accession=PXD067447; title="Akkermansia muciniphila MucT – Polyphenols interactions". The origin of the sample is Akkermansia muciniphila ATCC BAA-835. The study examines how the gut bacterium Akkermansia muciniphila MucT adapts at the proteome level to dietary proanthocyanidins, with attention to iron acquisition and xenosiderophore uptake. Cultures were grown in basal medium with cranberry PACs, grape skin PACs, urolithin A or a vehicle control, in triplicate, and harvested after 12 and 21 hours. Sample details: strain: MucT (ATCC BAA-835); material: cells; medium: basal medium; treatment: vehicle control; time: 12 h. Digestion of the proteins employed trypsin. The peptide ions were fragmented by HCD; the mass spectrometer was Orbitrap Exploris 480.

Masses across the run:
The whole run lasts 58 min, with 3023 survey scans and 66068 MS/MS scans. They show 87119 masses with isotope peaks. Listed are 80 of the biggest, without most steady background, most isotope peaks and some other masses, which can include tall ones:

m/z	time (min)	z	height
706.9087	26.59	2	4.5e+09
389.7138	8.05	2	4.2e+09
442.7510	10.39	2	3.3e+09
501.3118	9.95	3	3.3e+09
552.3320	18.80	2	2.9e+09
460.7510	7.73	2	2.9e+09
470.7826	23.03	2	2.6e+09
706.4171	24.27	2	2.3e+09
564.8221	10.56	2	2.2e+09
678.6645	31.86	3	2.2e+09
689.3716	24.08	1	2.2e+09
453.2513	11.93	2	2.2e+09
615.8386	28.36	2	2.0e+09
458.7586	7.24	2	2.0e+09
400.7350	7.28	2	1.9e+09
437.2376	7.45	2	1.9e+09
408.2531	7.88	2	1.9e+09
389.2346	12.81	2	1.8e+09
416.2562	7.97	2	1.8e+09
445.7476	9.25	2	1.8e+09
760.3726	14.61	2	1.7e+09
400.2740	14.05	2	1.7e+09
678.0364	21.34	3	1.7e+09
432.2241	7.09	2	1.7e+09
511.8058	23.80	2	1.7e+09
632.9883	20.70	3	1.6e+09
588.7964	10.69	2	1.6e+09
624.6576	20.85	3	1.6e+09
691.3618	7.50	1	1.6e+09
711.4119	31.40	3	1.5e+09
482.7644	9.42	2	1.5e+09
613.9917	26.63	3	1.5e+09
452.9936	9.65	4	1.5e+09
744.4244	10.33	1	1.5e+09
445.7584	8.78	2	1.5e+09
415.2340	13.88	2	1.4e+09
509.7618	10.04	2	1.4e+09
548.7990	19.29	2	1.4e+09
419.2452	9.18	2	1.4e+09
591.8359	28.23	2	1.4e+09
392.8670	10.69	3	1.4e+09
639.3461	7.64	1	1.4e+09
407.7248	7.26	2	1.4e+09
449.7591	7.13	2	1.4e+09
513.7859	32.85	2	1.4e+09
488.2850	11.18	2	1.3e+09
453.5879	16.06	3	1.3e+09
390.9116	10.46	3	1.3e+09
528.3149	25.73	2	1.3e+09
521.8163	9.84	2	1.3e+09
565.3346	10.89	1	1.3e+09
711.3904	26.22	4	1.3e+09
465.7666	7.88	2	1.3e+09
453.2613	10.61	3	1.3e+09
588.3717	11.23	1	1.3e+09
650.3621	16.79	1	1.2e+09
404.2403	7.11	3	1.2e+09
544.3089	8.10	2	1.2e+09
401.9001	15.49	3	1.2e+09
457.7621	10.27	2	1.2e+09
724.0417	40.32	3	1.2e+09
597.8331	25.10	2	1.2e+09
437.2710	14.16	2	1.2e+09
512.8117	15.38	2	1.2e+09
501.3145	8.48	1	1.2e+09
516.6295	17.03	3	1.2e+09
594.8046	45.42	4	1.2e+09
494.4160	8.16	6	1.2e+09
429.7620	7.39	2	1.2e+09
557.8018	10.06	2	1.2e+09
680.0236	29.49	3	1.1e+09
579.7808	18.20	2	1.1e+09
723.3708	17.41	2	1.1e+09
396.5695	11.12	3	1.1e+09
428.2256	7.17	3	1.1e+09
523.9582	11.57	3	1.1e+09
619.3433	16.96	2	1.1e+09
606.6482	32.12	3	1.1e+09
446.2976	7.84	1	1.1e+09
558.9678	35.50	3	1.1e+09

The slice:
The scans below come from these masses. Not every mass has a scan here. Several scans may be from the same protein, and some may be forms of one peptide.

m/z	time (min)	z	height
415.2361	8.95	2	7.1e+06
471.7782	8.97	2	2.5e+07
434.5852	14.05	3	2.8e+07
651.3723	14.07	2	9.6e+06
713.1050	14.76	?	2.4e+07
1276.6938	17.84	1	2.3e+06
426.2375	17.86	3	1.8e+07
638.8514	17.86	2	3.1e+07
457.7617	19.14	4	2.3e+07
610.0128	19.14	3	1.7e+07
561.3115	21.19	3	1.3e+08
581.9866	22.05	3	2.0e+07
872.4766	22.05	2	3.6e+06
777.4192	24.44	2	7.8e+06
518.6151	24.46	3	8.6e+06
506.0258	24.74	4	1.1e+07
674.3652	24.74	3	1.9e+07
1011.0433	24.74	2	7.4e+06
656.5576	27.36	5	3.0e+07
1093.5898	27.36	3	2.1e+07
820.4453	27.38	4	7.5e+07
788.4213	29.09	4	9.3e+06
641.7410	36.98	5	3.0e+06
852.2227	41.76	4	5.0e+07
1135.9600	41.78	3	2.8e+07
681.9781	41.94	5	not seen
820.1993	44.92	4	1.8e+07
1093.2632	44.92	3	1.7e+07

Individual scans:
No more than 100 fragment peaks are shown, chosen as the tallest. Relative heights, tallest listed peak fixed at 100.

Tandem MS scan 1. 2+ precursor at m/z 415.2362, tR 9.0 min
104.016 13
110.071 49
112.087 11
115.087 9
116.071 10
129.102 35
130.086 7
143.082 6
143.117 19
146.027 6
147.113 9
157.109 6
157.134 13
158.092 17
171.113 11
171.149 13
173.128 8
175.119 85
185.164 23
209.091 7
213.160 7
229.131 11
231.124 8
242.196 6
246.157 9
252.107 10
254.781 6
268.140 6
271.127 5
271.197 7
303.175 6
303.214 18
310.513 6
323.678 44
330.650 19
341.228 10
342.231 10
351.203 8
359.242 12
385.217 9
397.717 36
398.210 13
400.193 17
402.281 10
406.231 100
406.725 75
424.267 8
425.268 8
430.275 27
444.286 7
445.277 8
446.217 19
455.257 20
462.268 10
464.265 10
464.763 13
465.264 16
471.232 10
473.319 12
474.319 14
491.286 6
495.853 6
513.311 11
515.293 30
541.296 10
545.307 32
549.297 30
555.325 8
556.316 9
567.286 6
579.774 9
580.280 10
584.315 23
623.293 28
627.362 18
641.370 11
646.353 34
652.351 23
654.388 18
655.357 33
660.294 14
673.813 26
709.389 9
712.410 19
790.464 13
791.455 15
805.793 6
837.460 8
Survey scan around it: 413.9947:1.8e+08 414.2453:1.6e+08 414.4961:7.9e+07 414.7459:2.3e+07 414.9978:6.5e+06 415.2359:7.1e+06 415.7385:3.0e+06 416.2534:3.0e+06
Best hit: QRDALAR
Match probability: 99%
Assigned peaks:
| m/z | ion |
|---|---|
| 112.087 | R-17 immonium |
| 157.109 | y1-18 |
| 158.092 | y1-17 |
| 175.119 | y1 |
| 229.131 | y2-17 |
| 246.157 | y2 |
| 268.140 | b2-17 |
| 341.228 | y3-18 |
| 351.203 | y6^2 |
| 359.242 | y3 |
| 400.193 | b3 |
| 406.231 | p-18^2 |
| 406.725 | p-17^2 |
| 430.275 | y4 |
| 471.232 | b4 |
| 545.307 | y5 |
| 567.286 | b5-17 |
| 584.315 | b5 |
| 627.362 | a6 |
| 655.357 | b6 |

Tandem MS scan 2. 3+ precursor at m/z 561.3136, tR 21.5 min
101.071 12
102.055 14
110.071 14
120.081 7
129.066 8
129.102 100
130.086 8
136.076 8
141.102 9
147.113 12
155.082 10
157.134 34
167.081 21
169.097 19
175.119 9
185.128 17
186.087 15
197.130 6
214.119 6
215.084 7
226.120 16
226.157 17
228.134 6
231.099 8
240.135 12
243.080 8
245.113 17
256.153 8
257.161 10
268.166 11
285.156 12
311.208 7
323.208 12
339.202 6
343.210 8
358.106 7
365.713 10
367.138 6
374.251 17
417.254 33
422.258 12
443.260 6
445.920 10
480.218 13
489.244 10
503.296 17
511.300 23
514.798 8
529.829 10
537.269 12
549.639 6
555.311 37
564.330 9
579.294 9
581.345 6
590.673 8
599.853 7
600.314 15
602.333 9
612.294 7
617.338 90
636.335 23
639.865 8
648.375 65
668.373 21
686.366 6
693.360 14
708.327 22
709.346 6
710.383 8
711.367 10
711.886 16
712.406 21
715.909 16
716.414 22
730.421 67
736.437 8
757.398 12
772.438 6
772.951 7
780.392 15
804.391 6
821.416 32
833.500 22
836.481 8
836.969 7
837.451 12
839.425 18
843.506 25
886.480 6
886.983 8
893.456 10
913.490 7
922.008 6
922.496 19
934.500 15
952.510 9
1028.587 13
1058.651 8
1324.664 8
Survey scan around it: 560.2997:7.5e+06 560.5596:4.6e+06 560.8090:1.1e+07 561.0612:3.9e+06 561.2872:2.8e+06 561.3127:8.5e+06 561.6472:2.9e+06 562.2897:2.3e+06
Best hit: EEKPAVGQLLNEARK
Match probability: 99%
Assigned peaks:
| m/z | ion |
|---|---|
| 101.071 | Q immonium |
| 102.055 | a1 |
| 129.102 | y1-18 |
| 130.086 | y1-17 |
| 147.113 | y1 |
| 228.134 | int(AVG) |
| 231.099 | a2 |
| 268.166 | int(PAV) |
| 285.156 | int(VGQ) |
| 365.713 | y6^2 |
| 374.251 | y3 |
| 422.258 | y7^2 |
| 503.296 | y4 |
| 514.798 | y9^2 |
| 537.269 | b5-18 |
| 555.311 | p-18^3 |
| 564.330 | y10^2 |
| 599.853 | y11^2 |
| 600.314 | y5-17 |
| 617.338 | y5 |
| 636.335 | b6-18 |
| 639.865 | y12-17^2 |
| 648.375 | y12^2 |
| 693.360 | b7-18 |
| 711.367 | b7 |
| 712.406 | y6-18 |
| 730.421 | y6 |
| 821.416 | b8-18 |
| 839.425 | b8 |
| 843.506 | y7 |
| 934.500 | b9-18 |
| 952.510 | b9 |
| 1028.587 | y9 |

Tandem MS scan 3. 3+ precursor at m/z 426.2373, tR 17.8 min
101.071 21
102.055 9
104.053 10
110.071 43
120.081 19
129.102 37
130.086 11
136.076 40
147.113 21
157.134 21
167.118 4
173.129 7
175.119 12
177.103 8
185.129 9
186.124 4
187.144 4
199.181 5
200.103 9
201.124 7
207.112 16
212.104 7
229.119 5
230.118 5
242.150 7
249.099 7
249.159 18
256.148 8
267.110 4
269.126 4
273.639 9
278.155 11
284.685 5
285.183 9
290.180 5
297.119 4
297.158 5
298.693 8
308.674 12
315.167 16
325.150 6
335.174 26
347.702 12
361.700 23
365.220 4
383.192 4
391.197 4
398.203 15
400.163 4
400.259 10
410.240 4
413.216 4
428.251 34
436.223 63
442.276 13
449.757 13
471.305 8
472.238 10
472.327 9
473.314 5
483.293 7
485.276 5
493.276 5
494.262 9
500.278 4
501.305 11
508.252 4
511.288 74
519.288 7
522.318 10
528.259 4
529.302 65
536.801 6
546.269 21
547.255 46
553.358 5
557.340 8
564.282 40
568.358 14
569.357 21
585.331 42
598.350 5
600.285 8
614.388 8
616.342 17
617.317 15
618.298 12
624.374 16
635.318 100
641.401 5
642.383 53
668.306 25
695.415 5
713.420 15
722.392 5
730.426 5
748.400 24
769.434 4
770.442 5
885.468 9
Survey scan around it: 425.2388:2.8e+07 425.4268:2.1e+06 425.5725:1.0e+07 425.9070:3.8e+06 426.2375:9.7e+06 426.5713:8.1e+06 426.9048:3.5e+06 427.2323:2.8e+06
Best hit: KGELTLAQTGMK
Match probability: 99%
Assigned peaks:
| m/z | ion |
|---|---|
| 101.071 | Q immonium |
| 102.055 | E immonium |
| 104.053 | M immonium |
| 129.102 | y1-18 |
| 130.086 | y1-17 |
| 147.113 | y1 |
| 157.134 | int(LA-28) |
| 185.129 | int(LA) |
| 186.124 | b2 |
| 200.103 | int(AQ) |
| 256.148 | b5-18^2 |
| 273.639 | y5-18^2 |
| 278.155 | y2 |
| 297.158 | b3-18 |
| 315.167 | b3 |
| 335.174 | y3 |
| 400.259 | a4 |
| 410.240 | b4-18 |
| 428.251 | b4 |
| 436.223 | y4 |
| 500.278 | b10^2 |
| 501.305 | a5 |
| 511.288 | b5-18 |
| 529.302 | b5 |
| 546.269 | y5-18 |
| 547.255 | y5-17 |
| 564.282 | y5 |
| 614.388 | a6 |
| 618.298 | y6-17 |
| 624.374 | b6-18 |
| 635.318 | y6 |
| 642.383 | b6 |
| 695.415 | b7-18 |
| 713.420 | b7 |
| 748.400 | y7 |

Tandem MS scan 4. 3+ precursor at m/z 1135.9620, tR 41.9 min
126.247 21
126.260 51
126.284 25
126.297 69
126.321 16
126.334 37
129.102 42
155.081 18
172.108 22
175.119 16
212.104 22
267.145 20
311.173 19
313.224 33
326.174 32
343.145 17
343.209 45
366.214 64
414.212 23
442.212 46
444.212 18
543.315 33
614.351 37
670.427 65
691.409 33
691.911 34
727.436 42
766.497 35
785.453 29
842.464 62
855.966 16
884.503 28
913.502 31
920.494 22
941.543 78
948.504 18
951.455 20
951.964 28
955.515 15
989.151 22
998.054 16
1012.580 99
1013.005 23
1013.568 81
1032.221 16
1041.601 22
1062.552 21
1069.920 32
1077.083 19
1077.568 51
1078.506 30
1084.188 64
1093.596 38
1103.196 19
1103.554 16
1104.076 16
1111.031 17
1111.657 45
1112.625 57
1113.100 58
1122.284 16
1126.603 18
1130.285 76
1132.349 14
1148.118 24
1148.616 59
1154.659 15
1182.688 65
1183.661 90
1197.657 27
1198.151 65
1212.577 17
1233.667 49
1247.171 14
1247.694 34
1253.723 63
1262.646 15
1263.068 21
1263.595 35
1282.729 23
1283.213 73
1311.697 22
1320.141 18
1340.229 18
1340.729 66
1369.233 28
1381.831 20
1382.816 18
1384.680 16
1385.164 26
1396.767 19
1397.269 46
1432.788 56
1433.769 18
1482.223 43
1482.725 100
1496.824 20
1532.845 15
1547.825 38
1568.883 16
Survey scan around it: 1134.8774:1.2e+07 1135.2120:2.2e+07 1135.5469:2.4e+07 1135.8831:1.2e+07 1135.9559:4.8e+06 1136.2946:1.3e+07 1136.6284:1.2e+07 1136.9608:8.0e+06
Best hit: KAITEALDAKLEEVQAQADKAAVAGVDLTLPAR
Match probability: 99%
Assigned peaks:
| m/z | ion |
|---|---|
| 172.108 | y3^2 |
| 175.119 | y1 |
| 313.224 | b3 |
| 343.209 | y3 |
| 543.315 | b5 |
| 614.351 | b6 |
| 670.427 | y6 |
| 691.409 | y14^2 |
| 691.911 | y14^2 isotope |
| 727.436 | b7 |
| 785.453 | y7 |
| 842.464 | b8 |
| 855.966 | b16^2 |
| 913.502 | b9 |
| 941.543 | y9 |
| 955.515 | b18^2 |
| 1012.580 | y10 |
| 1041.601 | b10 |
| 1077.083 | b20^2 |
| 1104.076 | b21-17^2 |
| 1111.657 | y11 |
| 1126.603 | y22^2 |
| 1130.285 | p-17^3 |
| 1148.118 | b22^2 |
| 1148.616 | b22^2 isotope |
| 1182.688 | y12 |
| 1197.657 | b23^2 |
| 1198.151 | b23^2 isotope |
| 1247.171 | y24^2 |
| 1253.723 | y13 |
| 1340.229 | y26^2 |
| 1381.831 | y14 |
| 1396.767 | y27^2 |
| 1397.269 | y27^2 isotope |
| 1496.824 | y15 |

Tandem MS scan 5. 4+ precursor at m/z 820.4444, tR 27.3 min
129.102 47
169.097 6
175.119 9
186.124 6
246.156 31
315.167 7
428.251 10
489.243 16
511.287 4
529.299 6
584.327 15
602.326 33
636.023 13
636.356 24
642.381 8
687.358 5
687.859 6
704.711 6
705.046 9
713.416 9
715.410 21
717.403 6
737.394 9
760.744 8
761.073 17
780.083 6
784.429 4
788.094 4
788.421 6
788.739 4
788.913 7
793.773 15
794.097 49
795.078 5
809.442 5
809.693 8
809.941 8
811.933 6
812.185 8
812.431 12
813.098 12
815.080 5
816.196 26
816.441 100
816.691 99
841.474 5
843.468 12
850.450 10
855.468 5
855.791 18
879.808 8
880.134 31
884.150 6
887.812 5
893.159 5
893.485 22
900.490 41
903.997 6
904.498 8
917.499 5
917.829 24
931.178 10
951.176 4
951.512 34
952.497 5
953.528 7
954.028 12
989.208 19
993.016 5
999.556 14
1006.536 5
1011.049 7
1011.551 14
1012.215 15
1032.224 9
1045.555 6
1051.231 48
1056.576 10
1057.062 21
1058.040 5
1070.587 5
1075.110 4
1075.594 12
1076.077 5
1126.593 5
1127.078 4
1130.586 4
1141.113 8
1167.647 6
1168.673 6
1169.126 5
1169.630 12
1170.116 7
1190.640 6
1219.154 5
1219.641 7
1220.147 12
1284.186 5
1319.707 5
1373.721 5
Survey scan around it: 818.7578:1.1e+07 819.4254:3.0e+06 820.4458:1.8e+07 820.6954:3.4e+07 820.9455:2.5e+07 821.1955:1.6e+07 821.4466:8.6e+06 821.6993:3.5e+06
Compared with scan 3, the neutral mass is about 2002.06 Da heavier. Shared peaks include scan 3's b2, b3, b4, b5, b6 and b7.
Best hit: KGELTLAQTGMKDVPREEKPAVGQLLNEAR
Match probability: 99%
Assigned peaks:
| m/z | ion |
|---|---|
| 169.097 | b2-17 |
| 175.119 | y1 |
| 186.124 | b2 |
| 246.156 | y2 |
| 315.167 | b3 |
| 428.251 | b4 |
| 489.243 | y4 |
| 511.287 | b5-18 |
| 529.299 | b5 |
| 584.327 | y11^2 |
| 602.326 | y5 |
| 636.023 | y17^3 |
| 636.356 | y17^3 isotope |
| 642.381 | b6 |
| 687.358 | b13^2 |
| 687.859 | b13^2 isotope |
| 704.711 | b19^3 |
| 705.046 | b19^3 isotope |
| 713.416 | b7 |
| 715.410 | y6 |
| 737.394 | int(PREEKP) |
| 760.744 | b21^3 |
| 761.073 | b21^3 isotope |
| 788.421 | y29^4 |
| 816.196 | p-17^4 |
| 841.474 | b8 |
| 843.468 | y7 |
| 855.468 | y15^2 |
| 879.808 | y24^3 |
| 893.159 | b25^3 |
| 900.490 | y8 |
| 903.997 | y16^2 |
| 904.498 | y16^2 isotope |
| 917.499 | y25^3 |
| 951.176 | y26^3 |
| 953.528 | y17^2 |
| 954.028 | y17^2 isotope |
| 999.556 | b10 |
| 1011.049 | y18^2 |
| 1011.551 | y18^2 isotope |
| 1070.587 | y10 |
| 1130.586 | b11 |
| 1167.647 | y11 |
| 1169.126 | y21^2 |
| 1169.630 | y21^2 isotope |
| 1219.641 | y22^2 |
| 1220.147 | y22^2 isotope |
| 1373.721 | b13 |

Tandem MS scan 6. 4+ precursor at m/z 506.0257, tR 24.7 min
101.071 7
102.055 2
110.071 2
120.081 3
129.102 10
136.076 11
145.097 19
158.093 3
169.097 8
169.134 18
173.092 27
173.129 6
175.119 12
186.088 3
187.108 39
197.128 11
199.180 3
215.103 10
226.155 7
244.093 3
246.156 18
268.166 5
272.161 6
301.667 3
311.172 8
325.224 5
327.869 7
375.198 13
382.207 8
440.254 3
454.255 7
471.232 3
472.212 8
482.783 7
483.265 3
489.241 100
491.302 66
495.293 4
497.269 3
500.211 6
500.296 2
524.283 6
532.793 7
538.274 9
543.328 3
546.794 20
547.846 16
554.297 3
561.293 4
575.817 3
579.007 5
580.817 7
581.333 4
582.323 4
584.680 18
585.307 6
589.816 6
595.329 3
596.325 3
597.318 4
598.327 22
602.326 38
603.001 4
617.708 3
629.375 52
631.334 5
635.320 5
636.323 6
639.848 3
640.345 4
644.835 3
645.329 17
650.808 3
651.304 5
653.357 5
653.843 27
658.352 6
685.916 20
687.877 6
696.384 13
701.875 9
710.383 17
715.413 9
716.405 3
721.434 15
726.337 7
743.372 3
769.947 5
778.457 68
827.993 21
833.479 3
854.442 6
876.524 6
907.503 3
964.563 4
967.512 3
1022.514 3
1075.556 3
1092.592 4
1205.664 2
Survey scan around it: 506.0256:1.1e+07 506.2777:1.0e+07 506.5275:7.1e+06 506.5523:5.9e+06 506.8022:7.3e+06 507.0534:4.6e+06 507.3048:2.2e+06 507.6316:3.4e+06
Against scan 5, the neutral mass is about 1257.67 Da lighter. The peaks in common include scan 5's y1, y2, y4, y5 and y6.
Best hit: DVPREEKPAVGQLLNEAR
Match probability: 99%
Assigned peaks:
| m/z | ion |
|---|---|
| 101.071 | Q immonium |
| 102.055 | E immonium |
| 158.093 | y1-17 |
| 175.119 | y1 |
| 187.108 | a2 |
| 215.103 | b2 |
| 246.156 | y2 |
| 268.166 | int(PAV) |
| 301.667 | y5^2 |
| 375.198 | y3 |
| 471.232 | y4-18 |
| 472.212 | y4-17 |
| 489.241 | y4 |
| 561.293 | b10^2 |
| 575.817 | y11-17^2 |
| 585.307 | y5-17 |
| 589.816 | b11^2 |
| 602.326 | y5 |
| 603.001 | y16^3 |
| 640.345 | int(PREEK) |
| 644.835 | b12-18^2 |
| 645.329 | b12-17^2 |
| 653.843 | b12^2 |
| 701.875 | b13-17^2 |
| 710.383 | b13^2 |
| 715.413 | y6 |
| 726.337 | b6 |
| 854.442 | b7 |
| 1022.514 | b9 |

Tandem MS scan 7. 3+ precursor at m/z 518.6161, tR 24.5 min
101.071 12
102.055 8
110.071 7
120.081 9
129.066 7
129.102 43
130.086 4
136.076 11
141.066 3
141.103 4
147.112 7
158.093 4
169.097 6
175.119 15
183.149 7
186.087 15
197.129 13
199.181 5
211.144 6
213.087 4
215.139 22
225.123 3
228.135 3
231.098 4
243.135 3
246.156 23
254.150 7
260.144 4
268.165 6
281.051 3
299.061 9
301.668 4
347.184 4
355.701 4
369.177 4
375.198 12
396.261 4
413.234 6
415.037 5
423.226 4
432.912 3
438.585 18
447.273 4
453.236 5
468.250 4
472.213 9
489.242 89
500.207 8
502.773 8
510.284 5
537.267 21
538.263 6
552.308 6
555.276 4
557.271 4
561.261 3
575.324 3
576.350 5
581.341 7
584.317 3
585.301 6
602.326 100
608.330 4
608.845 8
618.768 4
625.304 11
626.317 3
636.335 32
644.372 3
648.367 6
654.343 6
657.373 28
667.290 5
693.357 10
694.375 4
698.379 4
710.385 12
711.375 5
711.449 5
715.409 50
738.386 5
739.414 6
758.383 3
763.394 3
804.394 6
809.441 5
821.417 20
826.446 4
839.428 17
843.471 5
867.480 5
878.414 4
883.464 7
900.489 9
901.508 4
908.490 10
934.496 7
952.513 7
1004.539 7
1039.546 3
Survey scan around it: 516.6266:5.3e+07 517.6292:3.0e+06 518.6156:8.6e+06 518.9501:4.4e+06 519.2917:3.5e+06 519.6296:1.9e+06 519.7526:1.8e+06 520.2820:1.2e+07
Against scan 2, this peptide measures about 128.09 Da lighter. Shared peaks include scan 2's b7, b8 and b9. Shifted by that mass, divided by the ion's charge: that scan's y3 to 246.156 (y2 here), y4 to 375.198 (y3 here), y5 to 489.242 (y4 here), y6 to 602.326 (y5 here), y6^2 to 301.668 (y5^2 here).
Best hit: EEKPAVGQLLNEAR
Match probability: 99%
Assigned peaks:
| m/z | ion |
|---|---|
| 101.071 | Q immonium |
| 102.055 | a1 |
| 141.103 | int(PA-28) |
| 158.093 | y1-17 |
| 169.097 | int(PA) |
| 175.119 | y1 |
| 186.087 | int(GQ) |
| 228.135 | int(LN) |
| 231.098 | a2 |
| 246.156 | y2 |
| 268.165 | int(PAV) |
| 301.668 | y5^2 |
| 347.184 | b7-18^2 |
| 369.177 | b3-18 |
| 375.198 | y3 |
| 396.261 | int(KPAV) |
| 413.234 | y7-18^2 |
| 468.250 | b9-17^2 |
| 472.213 | y4-17 |
| 489.242 | y4 |
| 537.267 | b5-18 |
| 555.276 | b5 |
| 575.324 | y11-18^2 |
| 585.301 | y5-17 |
| 602.326 | y5 |
| 636.335 | b6-18 |
| 648.367 | y12^2 |
| 654.343 | b6 |
| 693.357 | b7-18 |
| 698.379 | y6-17 |
| 711.375 | b7 |
| 715.409 | y6 |
| 821.417 | b8-18 |
| 826.446 | y7-17 |
| 839.428 | b8 |
| 843.471 | y7 |
| 883.464 | y8-17 |
| 900.489 | y8 |
| 934.496 | b9-18 |
| 952.513 | b9 |

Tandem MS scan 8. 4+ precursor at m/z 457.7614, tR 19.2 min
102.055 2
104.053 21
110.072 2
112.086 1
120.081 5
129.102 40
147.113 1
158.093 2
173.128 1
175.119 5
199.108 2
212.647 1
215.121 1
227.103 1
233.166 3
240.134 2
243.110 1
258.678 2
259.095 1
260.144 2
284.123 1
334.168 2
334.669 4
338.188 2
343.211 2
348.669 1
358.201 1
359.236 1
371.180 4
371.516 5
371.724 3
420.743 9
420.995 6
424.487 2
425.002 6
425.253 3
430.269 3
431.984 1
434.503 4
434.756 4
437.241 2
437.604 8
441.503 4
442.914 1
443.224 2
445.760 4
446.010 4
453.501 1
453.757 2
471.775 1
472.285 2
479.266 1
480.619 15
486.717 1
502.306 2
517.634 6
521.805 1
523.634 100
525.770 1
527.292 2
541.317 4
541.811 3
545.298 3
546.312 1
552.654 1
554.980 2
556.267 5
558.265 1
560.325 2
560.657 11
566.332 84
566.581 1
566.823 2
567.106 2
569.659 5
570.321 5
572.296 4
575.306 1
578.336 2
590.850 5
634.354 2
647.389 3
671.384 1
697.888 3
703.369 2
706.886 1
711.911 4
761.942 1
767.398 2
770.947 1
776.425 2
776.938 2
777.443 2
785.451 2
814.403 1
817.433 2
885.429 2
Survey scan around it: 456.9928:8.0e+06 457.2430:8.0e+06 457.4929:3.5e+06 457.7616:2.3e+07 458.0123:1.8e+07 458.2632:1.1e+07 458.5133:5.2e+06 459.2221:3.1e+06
Against scan 1, the neutral mass is about 998.56 Da heavier. The peaks in common include scan 1's y1, y3, y4 and y5.
Best hit: MKEEIVRIQRDALAR
Match probability: 90%
Assigned peaks:
| m/z | ion |
|---|---|
| 102.055 | E immonium |
| 104.053 | M immonium |
| 112.086 | R-17 immonium |
| 158.093 | y1-17 |
| 175.119 | y1 |
| 260.144 | b2 |
| 359.236 | y3 |
| 371.180 | b3-18 |
| 425.002 | y14^4 |
| 425.253 | y14^4 isotope |
| 430.269 | y4 |
| 437.604 | y11^3 |
| 453.501 | p-17^4 |
| 471.775 | y8^2 |
| 480.619 | y12^3 |
| 523.634 | y13^3 |
| 527.292 | y5-18 |
| 541.317 | y9-17^2 |
| 545.298 | y5 |
| 566.332 | y14^3 |
| 590.850 | y10-17^2 |
| 647.389 | y11-17^2 |
| 711.911 | y12-17^2 |
| 776.425 | y13-17^2 |

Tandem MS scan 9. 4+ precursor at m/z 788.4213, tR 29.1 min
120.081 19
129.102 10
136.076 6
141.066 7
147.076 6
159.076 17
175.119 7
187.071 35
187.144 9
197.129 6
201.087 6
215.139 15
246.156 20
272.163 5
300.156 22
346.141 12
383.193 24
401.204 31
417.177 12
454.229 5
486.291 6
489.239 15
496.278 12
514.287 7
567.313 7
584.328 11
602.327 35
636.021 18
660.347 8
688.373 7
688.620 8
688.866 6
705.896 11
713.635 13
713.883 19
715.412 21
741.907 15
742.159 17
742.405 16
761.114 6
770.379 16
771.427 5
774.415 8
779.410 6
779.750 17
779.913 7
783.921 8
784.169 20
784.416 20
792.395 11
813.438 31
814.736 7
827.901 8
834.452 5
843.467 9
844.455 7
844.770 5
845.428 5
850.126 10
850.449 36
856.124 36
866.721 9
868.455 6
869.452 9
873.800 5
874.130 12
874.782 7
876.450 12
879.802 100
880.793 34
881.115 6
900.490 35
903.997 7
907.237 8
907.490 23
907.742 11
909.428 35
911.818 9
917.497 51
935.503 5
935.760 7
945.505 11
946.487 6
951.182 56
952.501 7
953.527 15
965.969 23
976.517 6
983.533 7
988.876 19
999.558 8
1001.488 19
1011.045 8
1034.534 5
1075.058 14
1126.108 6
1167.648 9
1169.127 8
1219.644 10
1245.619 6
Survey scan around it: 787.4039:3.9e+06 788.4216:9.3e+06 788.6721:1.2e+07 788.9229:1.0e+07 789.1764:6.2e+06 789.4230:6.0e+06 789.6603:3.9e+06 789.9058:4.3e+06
Against scan 5, this peptide measures about 128.09 Da lighter. The peaks in common include scan 5's y17^2, y17^3, y18^2, y21^2, y22^2, y24^3, y25^3 and y26^3. Moved by the same mass: that scan's b3 to 187.071 (b2 here), b4 to 300.156 (b3 here), b5 to 401.204 (b4 here), b6 to 514.287 (b5 here), b13 to 1245.619 (b12 here).
Best hit: GELTLAQTGMKDVPREEKPAVGQLLNEAR
Match probability: 99%
Assigned peaks:
| m/z | ion |
|---|---|
| 159.076 | a2 |
| 175.119 | y1 |
| 187.071 | b2 |
| 187.144 | int(LT-28) |
| 197.129 | int(VP) |
| 201.087 | int(EA) |
| 215.139 | int(LT) |
| 246.156 | y2 |
| 272.163 | a3 |
| 300.156 | b3 |
| 383.193 | b4-18 |
| 401.204 | b4 |
| 486.291 | a5 |
| 489.239 | y4 |
| 496.278 | b5-18 |
| 514.287 | b5 |
| 567.313 | b6-18 |
| 584.328 | y11^2 |
| 602.327 | y5 |
| 636.021 | y17^3 |
| 713.635 | y26^4 |
| 713.883 | y26^4 isotope |
| 715.412 | y6 |
| 741.907 | y27^4 |
| 742.159 | y27^4 isotope |
| 742.405 | y27^4 2nd isotope |
| 779.750 | y21^3 |
| 783.921 | p-18^4 |
| 784.169 | p-17^4 |
| 784.416 | p-17^4 isotope |
| 813.438 | y22^3 |
| 843.467 | y7 |
| 850.449 | b24^3 |
| 856.124 | y23^3 |
| 879.802 | y24^3 |
| 900.490 | y8 |
| 903.997 | y16^2 |
| 917.497 | y25^3 |
| 951.182 | y26^3 |
| 953.527 | y17^2 |
| 988.876 | y27^3 |
| 999.558 | y9 |
| 1011.045 | y18^2 |
| 1167.648 | y11 |
| 1169.127 | y21^2 |
| 1219.644 | y22^2 |
| 1245.619 | b12 |

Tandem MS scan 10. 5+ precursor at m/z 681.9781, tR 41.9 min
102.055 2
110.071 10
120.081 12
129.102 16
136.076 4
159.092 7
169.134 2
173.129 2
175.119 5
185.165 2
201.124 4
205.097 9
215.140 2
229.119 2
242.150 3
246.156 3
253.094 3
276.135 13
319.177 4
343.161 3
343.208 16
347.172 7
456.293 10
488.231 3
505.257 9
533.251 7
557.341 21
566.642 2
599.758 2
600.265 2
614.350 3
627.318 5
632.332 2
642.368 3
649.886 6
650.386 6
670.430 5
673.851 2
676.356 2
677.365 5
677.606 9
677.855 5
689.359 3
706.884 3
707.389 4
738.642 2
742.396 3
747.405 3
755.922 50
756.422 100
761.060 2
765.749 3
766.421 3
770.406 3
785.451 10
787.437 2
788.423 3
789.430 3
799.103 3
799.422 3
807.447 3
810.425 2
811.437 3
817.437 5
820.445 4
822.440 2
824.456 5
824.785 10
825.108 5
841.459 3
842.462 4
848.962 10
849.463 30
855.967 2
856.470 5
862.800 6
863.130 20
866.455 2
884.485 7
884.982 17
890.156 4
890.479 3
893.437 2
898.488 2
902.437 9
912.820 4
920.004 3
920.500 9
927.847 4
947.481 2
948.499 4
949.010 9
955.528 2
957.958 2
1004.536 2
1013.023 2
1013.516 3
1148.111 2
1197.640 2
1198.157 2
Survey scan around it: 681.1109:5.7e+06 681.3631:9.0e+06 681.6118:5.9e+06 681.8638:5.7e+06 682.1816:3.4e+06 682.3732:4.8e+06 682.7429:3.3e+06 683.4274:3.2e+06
The same neutral mass as scan 4, at another charge and at about the same time. Shared peaks include scan 4's b16^2, b18^2, b22^2, b23^2, y1, y3, y6 and y7.
Best hit: KAITEALDAKLEEVQAQADKAAVAGVDLTLPAR
Match probability: 99%
Assigned peaks:
| m/z | ion |
|---|---|
| 102.055 | E immonium |
| 175.119 | y1 |
| 242.150 | int(AAV) |
| 246.156 | y2 |
| 343.161 | int(AGVD) |
| 343.208 | y3 |
| 456.293 | y4 |
| 557.341 | y5 |
| 614.350 | b6 |
| 642.368 | b12^2 |
| 670.430 | y6 |
| 706.884 | b13^2 |
| 707.389 | b13^2 isotope |
| 747.405 | b14-18^2 |
| 756.422 | b14^2 |
| 765.749 | b22^3 |
| 785.451 | y7 |
| 811.437 | b15-18^2 |
| 820.445 | b15^2 |
| 822.440 | b24^3 |
| 824.456 | b8-18 |
| 841.459 | b25^3 |
| 842.462 | b8 |
| 855.967 | b16^2 |
| 912.820 | b27^3 |
| 920.004 | b17^2 |
| 955.528 | b18^2 |
| 1013.023 | b19^2 |
| 1148.111 | b22^2 |
| 1197.640 | b23^2 |
Likely co-fragmented peptide: FGAAWPDAARVLGLTAAEAR, 3+, precursor 681.70. Ions: b2 205.097, b3 276.135, b4 347.172, b5 533.251, y8 788.423

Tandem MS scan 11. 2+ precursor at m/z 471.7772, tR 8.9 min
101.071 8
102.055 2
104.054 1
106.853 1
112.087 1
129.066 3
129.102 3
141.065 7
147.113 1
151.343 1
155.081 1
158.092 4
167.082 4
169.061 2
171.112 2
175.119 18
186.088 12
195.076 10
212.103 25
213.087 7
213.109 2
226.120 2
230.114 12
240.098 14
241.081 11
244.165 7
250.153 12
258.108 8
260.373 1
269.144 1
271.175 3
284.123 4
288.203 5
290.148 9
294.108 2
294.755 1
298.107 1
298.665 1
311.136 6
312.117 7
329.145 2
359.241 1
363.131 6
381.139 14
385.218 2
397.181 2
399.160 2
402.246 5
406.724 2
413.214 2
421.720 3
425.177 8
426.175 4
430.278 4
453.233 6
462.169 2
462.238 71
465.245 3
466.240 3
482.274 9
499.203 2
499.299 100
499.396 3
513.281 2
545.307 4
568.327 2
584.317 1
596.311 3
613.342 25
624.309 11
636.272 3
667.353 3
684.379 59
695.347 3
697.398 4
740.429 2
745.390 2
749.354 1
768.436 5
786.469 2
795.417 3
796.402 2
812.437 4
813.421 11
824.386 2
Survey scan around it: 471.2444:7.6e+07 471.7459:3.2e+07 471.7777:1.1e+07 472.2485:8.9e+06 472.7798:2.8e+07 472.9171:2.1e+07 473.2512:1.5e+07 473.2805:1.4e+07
Compared with scan 1, this peptide measures about 113.08 Da heavier. The two peak together, so the shorter may have broken off the longer in the ion source. The peaks in common include that scan's y1, y3, y4 and y5. Moved by the same mass: scan 1's b3 to 513.281 (b4 here), b4 to 584.317 (b5 here), b5 to 697.398 (b6 here), b6 to 768.436 (b7 here).
Best hit: IQRDALAR
Match probability: 99%
Assigned peaks:
| m/z | ion |
|---|---|
| 101.071 | Q immonium |
| 112.087 | R-17 immonium |
| 158.092 | y1-17 |
| 175.119 | y1 |
| 359.241 | y3 |
| 406.724 | y7-17^2 |
| 430.278 | y4 |
| 513.281 | b4 |
| 545.307 | y5 |
| 584.317 | b5 |
| 684.379 | y6-17 |
| 697.398 | b6 |
| 768.436 | b7 |
| 812.437 | y7-17 |
Likely co-fragmented peptide: QEANPNLR, 2+, precursor 471.24. Ions: b2 258.108, y2 288.203, b3 329.145, y3 402.246, y4 499.299, y5 613.342, y7 813.421

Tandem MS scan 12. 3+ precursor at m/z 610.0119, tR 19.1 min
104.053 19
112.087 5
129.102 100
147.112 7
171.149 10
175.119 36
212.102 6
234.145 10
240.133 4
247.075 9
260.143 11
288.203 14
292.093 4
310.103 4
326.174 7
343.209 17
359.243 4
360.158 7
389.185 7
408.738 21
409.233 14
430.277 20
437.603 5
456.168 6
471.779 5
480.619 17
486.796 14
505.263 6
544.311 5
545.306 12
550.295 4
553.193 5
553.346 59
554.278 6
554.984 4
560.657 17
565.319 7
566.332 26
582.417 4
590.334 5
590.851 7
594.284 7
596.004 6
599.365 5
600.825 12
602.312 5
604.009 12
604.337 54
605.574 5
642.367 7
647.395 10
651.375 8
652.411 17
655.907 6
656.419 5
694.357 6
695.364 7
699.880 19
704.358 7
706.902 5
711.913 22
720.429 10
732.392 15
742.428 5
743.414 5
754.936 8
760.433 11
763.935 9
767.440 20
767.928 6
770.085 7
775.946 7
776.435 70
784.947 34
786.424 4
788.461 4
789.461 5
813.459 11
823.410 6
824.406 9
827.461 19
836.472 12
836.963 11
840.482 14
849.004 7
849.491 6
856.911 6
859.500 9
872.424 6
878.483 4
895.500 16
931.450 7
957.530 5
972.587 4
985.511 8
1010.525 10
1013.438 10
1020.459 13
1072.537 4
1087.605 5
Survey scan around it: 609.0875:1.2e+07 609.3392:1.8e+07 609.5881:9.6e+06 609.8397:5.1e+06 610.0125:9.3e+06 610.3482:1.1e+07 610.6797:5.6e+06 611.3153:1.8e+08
Same neutral mass as scan 8, at another charge and at about the same time. Shared peaks include that scan's b2, y1, y3, y4, y5, y8^2, y12^3 and y14^3.
Best hit: MKEEIVRIQRDALAR
Match probability: 99%
Assigned peaks:
| m/z | ion |
|---|---|
| 104.053 | M immonium |
| 112.087 | R-17 immonium |
| 175.119 | y1 |
| 260.143 | b2 |
| 359.243 | y3 |
| 389.185 | b3 |
| 430.277 | y4 |
| 471.779 | y8^2 |
| 480.619 | y12^3 |
| 545.306 | y5 |
| 566.332 | y14^3 |
| 590.851 | y10-17^2 |
| 599.365 | y10^2 |
| 604.009 | p-18^3 |
| 604.337 | p-17^3 |
| 642.367 | b10^2 |
| 647.395 | y11-17^2 |
| 655.907 | y11^2 |
| 699.880 | b11^2 |
| 711.913 | y12-17^2 |
| 720.429 | y12^2 |
| 775.946 | y13-18^2 |
| 776.435 | y13-17^2 |
| 784.947 | y13^2 |
| 827.461 | b14^2 |
| 840.482 | y14-17^2 |
| 849.004 | y14^2 |

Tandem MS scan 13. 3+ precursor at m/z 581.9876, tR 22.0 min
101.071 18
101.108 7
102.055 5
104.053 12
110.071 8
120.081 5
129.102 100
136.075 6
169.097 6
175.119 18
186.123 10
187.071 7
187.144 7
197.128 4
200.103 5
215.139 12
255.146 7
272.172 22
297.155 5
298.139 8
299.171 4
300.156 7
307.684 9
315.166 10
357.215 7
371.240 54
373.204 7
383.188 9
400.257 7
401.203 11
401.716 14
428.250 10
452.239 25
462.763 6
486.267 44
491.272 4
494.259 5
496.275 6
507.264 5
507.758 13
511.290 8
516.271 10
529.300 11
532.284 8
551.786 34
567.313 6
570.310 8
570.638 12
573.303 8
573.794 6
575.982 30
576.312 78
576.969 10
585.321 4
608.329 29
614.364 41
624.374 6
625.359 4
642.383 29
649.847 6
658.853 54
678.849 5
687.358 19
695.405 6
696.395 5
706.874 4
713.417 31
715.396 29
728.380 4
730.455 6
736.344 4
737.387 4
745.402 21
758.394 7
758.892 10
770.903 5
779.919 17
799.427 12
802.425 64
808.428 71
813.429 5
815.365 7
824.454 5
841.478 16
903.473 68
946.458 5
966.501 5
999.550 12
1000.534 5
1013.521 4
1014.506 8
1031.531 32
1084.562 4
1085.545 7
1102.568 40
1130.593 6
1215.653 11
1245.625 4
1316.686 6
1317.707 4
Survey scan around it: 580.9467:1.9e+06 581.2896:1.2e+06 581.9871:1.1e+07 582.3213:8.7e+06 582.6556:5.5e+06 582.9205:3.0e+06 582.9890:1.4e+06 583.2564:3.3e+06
Relative to scan 3, the neutral mass is about 467.25 Da heavier. Shared peaks include that scan's b2, b3, b4, b5, b6 and b7. Moved by the same mass: scan 3's y1 to 614.364 (y5 here), y2 to 745.402 (y6 here), y3 to 802.425 (y7 here), y4 to 903.473 (y8 here), y5 to 1031.531 (y9 here).
Best hit: KGELTLAQTGMKDVPR
Match probability: 99%
Assigned peaks:
| m/z | ion |
|---|---|
| 101.071 | Q immonium |
| 101.108 | a1 |
| 102.055 | E immonium |
| 104.053 | M immonium |
| 169.097 | b2-17 |
| 175.119 | y1 |
| 186.123 | b2 |
| 187.071 | int(GE) |
| 187.144 | int(LT-28) |
| 197.128 | int(VP) |
| 200.103 | int(AQ) |
| 215.139 | int(LT) |
| 255.146 | y2-17 |
| 272.172 | y2 |
| 297.155 | b3-18 |
| 298.139 | b3-17 |
| 299.171 | y5-17^2 |
| 300.156 | int(GEL) |
| 307.684 | y5^2 |
| 315.166 | b3 |
| 357.215 | b7^2 |
| 371.240 | y3 |
| 373.204 | y6^2 |
| 400.257 | a4 |
| 401.203 | int(GELT) |
| 401.716 | y7^2 |
| 428.250 | b4 |
| 452.239 | y8^2 |
| 462.763 | b9-18^2 |
| 486.267 | y4 |
| 491.272 | b10-18^2 |
| 507.264 | y9-18^2 |
| 507.758 | y9-17^2 |
| 511.290 | b5-18 |
| 516.271 | y9^2 |
| 529.300 | b5 |
| 551.786 | y10^2 |
| 575.982 | p-18^3 |
| 576.312 | p-17^3 |
| 608.329 | y11^2 |
| 614.364 | y5 |
| 624.374 | b6-18 |
| 625.359 | b6-17 |
| 642.383 | b6 |
| 649.847 | y12-18^2 |
| 658.853 | y12^2 |
| 678.849 | b13-17^2 |
| 687.358 | b13^2 |
| 695.405 | b7-18 |
| 696.395 | b7-17 |
| 713.417 | b7 |
| 715.396 | y13^2 |
| 728.380 | y6-17 |
| 745.402 | y6 |
| 779.919 | y14^2 |
| 799.427 | y15-18^2 |
| 802.425 | y7 |
| 808.428 | y15^2 |
| 824.454 | b8-17 |
| 841.478 | b8 |
| 903.473 | y8 |
| 999.550 | b10 |
| 1013.521 | y9-18 |
| 1014.506 | y9-17 |
| 1031.531 | y9 |
| 1084.562 | y10-18 |
| 1085.545 | y10-17 |
| 1102.568 | y10 |
| 1130.593 | b11 |
| 1215.653 | y11 |

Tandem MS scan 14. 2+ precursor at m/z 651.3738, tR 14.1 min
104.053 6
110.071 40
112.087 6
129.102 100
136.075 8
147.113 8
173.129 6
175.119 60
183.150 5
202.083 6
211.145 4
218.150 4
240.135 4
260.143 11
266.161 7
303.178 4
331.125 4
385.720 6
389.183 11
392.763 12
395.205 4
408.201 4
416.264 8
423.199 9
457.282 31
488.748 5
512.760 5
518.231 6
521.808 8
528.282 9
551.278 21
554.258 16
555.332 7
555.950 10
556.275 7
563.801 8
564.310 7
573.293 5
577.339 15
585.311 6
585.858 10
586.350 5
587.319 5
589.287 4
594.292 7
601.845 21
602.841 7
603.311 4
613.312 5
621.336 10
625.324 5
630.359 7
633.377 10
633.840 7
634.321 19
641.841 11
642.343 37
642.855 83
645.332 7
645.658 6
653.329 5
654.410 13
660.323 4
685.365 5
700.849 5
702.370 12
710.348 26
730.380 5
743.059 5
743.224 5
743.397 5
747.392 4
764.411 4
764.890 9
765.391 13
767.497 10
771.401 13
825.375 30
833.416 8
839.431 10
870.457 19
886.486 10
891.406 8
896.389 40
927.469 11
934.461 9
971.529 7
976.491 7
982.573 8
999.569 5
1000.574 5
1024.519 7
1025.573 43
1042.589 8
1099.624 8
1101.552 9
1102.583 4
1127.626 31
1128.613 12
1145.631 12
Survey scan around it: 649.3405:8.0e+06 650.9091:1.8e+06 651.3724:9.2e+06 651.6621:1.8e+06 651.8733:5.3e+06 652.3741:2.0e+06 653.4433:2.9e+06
Relative to scan 12, this peptide measures about 526.28 Da lighter. Recurring here: scan 12's b2, b3 and y1. Moved by the same mass, divided by the ion's charge: that scan's b14^2 to 564.310 (b9^2 here), y11^2 to 392.763 (y6^2 here), y12^2 to 457.282 (y7^2 here), y13^2 to 521.808 (y8^2 here), y14^2 to 585.858 (y9^2 here).
Best hit: MKEEIVRIQR
Match probability: 99%
Assigned peaks:
| m/z | ion |
|---|---|
| 104.053 | M immonium |
| 112.087 | R-17 immonium |
| 175.119 | y1 |
| 260.143 | b2 |
| 303.178 | y2 |
| 389.183 | b3 |
| 392.763 | y6^2 |
| 416.264 | y3 |
| 457.282 | y7^2 |
| 518.231 | b4 |
| 521.808 | y8^2 |
| 555.332 | y4-17 |
| 564.310 | b9^2 |
| 577.339 | y9-17^2 |
| 585.858 | y9^2 |
| 613.312 | b5-18 |
| 642.855 | p-17^2 |
| 654.410 | y5-17 |
| 730.380 | b6 |
| 767.497 | y6-17 |
| 886.486 | b7 |
| 999.569 | b8 |
| 1000.574 | b8 isotope |
| 1025.573 | y8-17 |
| 1042.589 | y8 |
| 1099.624 | a9 |
| 1127.626 | b9 |

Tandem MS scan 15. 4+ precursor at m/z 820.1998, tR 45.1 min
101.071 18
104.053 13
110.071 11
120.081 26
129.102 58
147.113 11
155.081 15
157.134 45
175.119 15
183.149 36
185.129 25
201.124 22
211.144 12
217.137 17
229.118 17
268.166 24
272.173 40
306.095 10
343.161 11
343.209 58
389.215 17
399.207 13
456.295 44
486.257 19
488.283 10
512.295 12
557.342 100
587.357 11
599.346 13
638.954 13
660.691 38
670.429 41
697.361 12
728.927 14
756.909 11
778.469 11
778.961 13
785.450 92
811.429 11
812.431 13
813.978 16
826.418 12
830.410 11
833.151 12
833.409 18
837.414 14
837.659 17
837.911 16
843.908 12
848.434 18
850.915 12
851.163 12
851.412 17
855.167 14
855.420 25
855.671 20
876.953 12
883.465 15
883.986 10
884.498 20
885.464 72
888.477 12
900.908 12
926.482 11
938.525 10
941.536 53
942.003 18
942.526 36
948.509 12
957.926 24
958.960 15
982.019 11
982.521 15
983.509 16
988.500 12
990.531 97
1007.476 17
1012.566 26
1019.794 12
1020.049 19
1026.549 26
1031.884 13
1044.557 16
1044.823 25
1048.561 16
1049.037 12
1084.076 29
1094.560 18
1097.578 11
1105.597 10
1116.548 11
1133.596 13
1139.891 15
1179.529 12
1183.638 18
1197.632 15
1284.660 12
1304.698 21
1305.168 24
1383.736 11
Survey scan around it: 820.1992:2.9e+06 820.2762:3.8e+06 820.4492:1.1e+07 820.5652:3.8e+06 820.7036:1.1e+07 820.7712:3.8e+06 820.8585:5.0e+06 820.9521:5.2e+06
Relative to scan 10, the neutral mass is about 128.08 Da lighter. The peaks in common include that scan's y1, y3, y4, y5, y6 and y7. Shifted by that mass, divided by the ion's charge: that scan's b6 to 486.257 (b5 here), b22^2 to 1084.076 (b21^2 here), b23^2 to 1133.596 (b22^2 here).
Best hit: AITEALDAKLEEVQAQADKAAVAGVDLTLPAR
Match probability: 99%
Assigned peaks:
| m/z | ion |
|---|---|
| 101.071 | Q immonium |
| 157.134 | a2 |
| 175.119 | y1 |
| 185.129 | b2 |
| 268.166 | b3-18 |
| 343.161 | int(AGVD) |
| 343.209 | y3 |
| 456.295 | y4 |
| 486.257 | b5 |
| 557.342 | y5 |
| 599.346 | b6 |
| 670.429 | y6 |
| 785.450 | y7 |
| 883.986 | y18^2 |
| 941.536 | y9 |
| 1012.566 | y10 |
| 1031.884 | y30^3 |
| 1048.561 | b20^2 |
| 1084.076 | b21^2 |
| 1133.596 | b22^2 |
| 1197.632 | b24^2 |
| 1284.660 | b12 |
| 1304.698 | b26^2 |
| 1383.736 | b13 |

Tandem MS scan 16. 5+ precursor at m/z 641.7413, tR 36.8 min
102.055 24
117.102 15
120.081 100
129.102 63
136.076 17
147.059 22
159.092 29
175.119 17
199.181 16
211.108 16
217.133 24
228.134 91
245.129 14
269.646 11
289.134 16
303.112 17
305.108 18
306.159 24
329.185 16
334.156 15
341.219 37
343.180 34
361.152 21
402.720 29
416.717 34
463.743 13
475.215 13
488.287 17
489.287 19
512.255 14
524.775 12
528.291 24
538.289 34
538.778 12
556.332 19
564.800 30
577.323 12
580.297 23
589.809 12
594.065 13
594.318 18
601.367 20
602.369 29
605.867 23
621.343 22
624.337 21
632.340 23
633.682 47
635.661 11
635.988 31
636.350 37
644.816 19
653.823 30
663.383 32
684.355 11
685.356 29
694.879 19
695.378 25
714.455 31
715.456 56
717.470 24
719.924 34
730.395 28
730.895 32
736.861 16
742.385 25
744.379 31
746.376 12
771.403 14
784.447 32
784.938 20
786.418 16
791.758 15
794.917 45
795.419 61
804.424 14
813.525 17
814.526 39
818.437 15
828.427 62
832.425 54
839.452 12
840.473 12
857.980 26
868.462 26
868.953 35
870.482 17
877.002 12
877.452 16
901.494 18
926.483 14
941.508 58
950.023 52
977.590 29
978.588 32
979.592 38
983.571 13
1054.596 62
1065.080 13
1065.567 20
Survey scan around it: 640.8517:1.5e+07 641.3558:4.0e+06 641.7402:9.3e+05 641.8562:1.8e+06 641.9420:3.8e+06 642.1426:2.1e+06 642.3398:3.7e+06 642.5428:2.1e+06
Best hit: FRPHFFPFTEPSFEIDVKLKVDGQAPR
Match probability: 99%
Assigned peaks:
| m/z | ion |
|---|---|
| 102.055 | E immonium |
| 120.081 | F immonium |
| 175.119 | y1 |
| 269.646 | b4^2 |
| 343.180 | b5^2 |
| 416.717 | b6^2 |
| 528.291 | y5 |
| 538.289 | b4 |
| 538.778 | b8^2 |
| 556.332 | y10^2 |
| 580.297 | b9-18^2 |
| 605.867 | y11^2 |
| 633.682 | y17^3 |
| 644.816 | b10-18^2 |
| 653.823 | b10^2 |
| 663.383 | y12^2 |
| 685.356 | b5 |
| 719.924 | y13^2 |
| 736.861 | b12-18^2 |
| 742.385 | y7 |
| 784.447 | y14^2 |
| 791.758 | y21^3 |
| 832.425 | b6 |
| 857.980 | y15^2 |
| 870.482 | y8 |
| 901.494 | y16^2 |
| 941.508 | y17-17^2 |
| 950.023 | y17^2 |
| 983.571 | y9 |
| 1065.080 | y19^2 |
Likely co-fragmented peptide: VQIIGFGTFATK, 2+, precursor 641.36. Ions: b2 228.134, b3 341.219, y6 624.337, y7 771.403, y8 828.427, y10 1054.596

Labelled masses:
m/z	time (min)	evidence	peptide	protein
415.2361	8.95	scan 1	QRDALAR	pheS
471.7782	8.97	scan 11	IQRDALAR	pheS
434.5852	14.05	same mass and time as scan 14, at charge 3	MKEEIVRIQR	pheS
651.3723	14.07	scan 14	MKEEIVRIQR	pheS
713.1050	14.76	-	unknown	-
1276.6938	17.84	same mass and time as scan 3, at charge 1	KGELTLAQTGMK	pheS
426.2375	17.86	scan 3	KGELTLAQTGMK	pheS
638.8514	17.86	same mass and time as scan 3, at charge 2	KGELTLAQTGMK	pheS
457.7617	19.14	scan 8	MKEEIVRIQRDALAR	pheS
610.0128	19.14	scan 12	MKEEIVRIQRDALAR	pheS
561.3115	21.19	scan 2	EEKPAVGQLLNEARK	pheS
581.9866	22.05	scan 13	KGELTLAQTGMKDVPR	pheS
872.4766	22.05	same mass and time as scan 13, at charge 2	KGELTLAQTGMKDVPR	pheS
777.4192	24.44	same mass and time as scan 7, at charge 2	EEKPAVGQLLNEAR	pheS
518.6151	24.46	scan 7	EEKPAVGQLLNEAR	pheS
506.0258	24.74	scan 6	DVPREEKPAVGQLLNEAR	pheS
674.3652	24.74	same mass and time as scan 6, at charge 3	DVPREEKPAVGQLLNEAR	pheS
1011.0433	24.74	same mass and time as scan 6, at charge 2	DVPREEKPAVGQLLNEAR	pheS
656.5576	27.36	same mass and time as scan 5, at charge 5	KGELTLAQTGMKDVPREEKPAVGQLLNEAR	pheS
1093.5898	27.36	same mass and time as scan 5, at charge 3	KGELTLAQTGMKDVPREEKPAVGQLLNEAR	pheS
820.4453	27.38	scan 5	KGELTLAQTGMKDVPREEKPAVGQLLNEAR	pheS
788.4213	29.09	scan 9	GELTLAQTGMKDVPREEKPAVGQLLNEAR	pheS
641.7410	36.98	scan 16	FRPHFFPFTEPSFEIDVKLKVDGQAPR	pheS
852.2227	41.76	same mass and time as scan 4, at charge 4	KAITEALDAKLEEVQAQADKAAVAGVDLTLPAR	pheS
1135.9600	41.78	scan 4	KAITEALDAKLEEVQAQADKAAVAGVDLTLPAR	pheS
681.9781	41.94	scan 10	KAITEALDAKLEEVQAQADKAAVAGVDLTLPAR	pheS
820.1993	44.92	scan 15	AITEALDAKLEEVQAQADKAAVAGVDLTLPAR	pheS
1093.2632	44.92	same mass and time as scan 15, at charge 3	AITEALDAKLEEVQAQADKAAVAGVDLTLPAR	pheS

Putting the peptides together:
- Scans 1, 2, 3, 4, 5, 6, 7, 8, 9, 10, 11, 12, 13, 14, 15 and 16: 14 peptides of Phenylalanine--tRNA ligase alpha subunit (pheS, B2UP39). These scans cover residues 1-15, 36-98 and 243-269 of its 341 residues.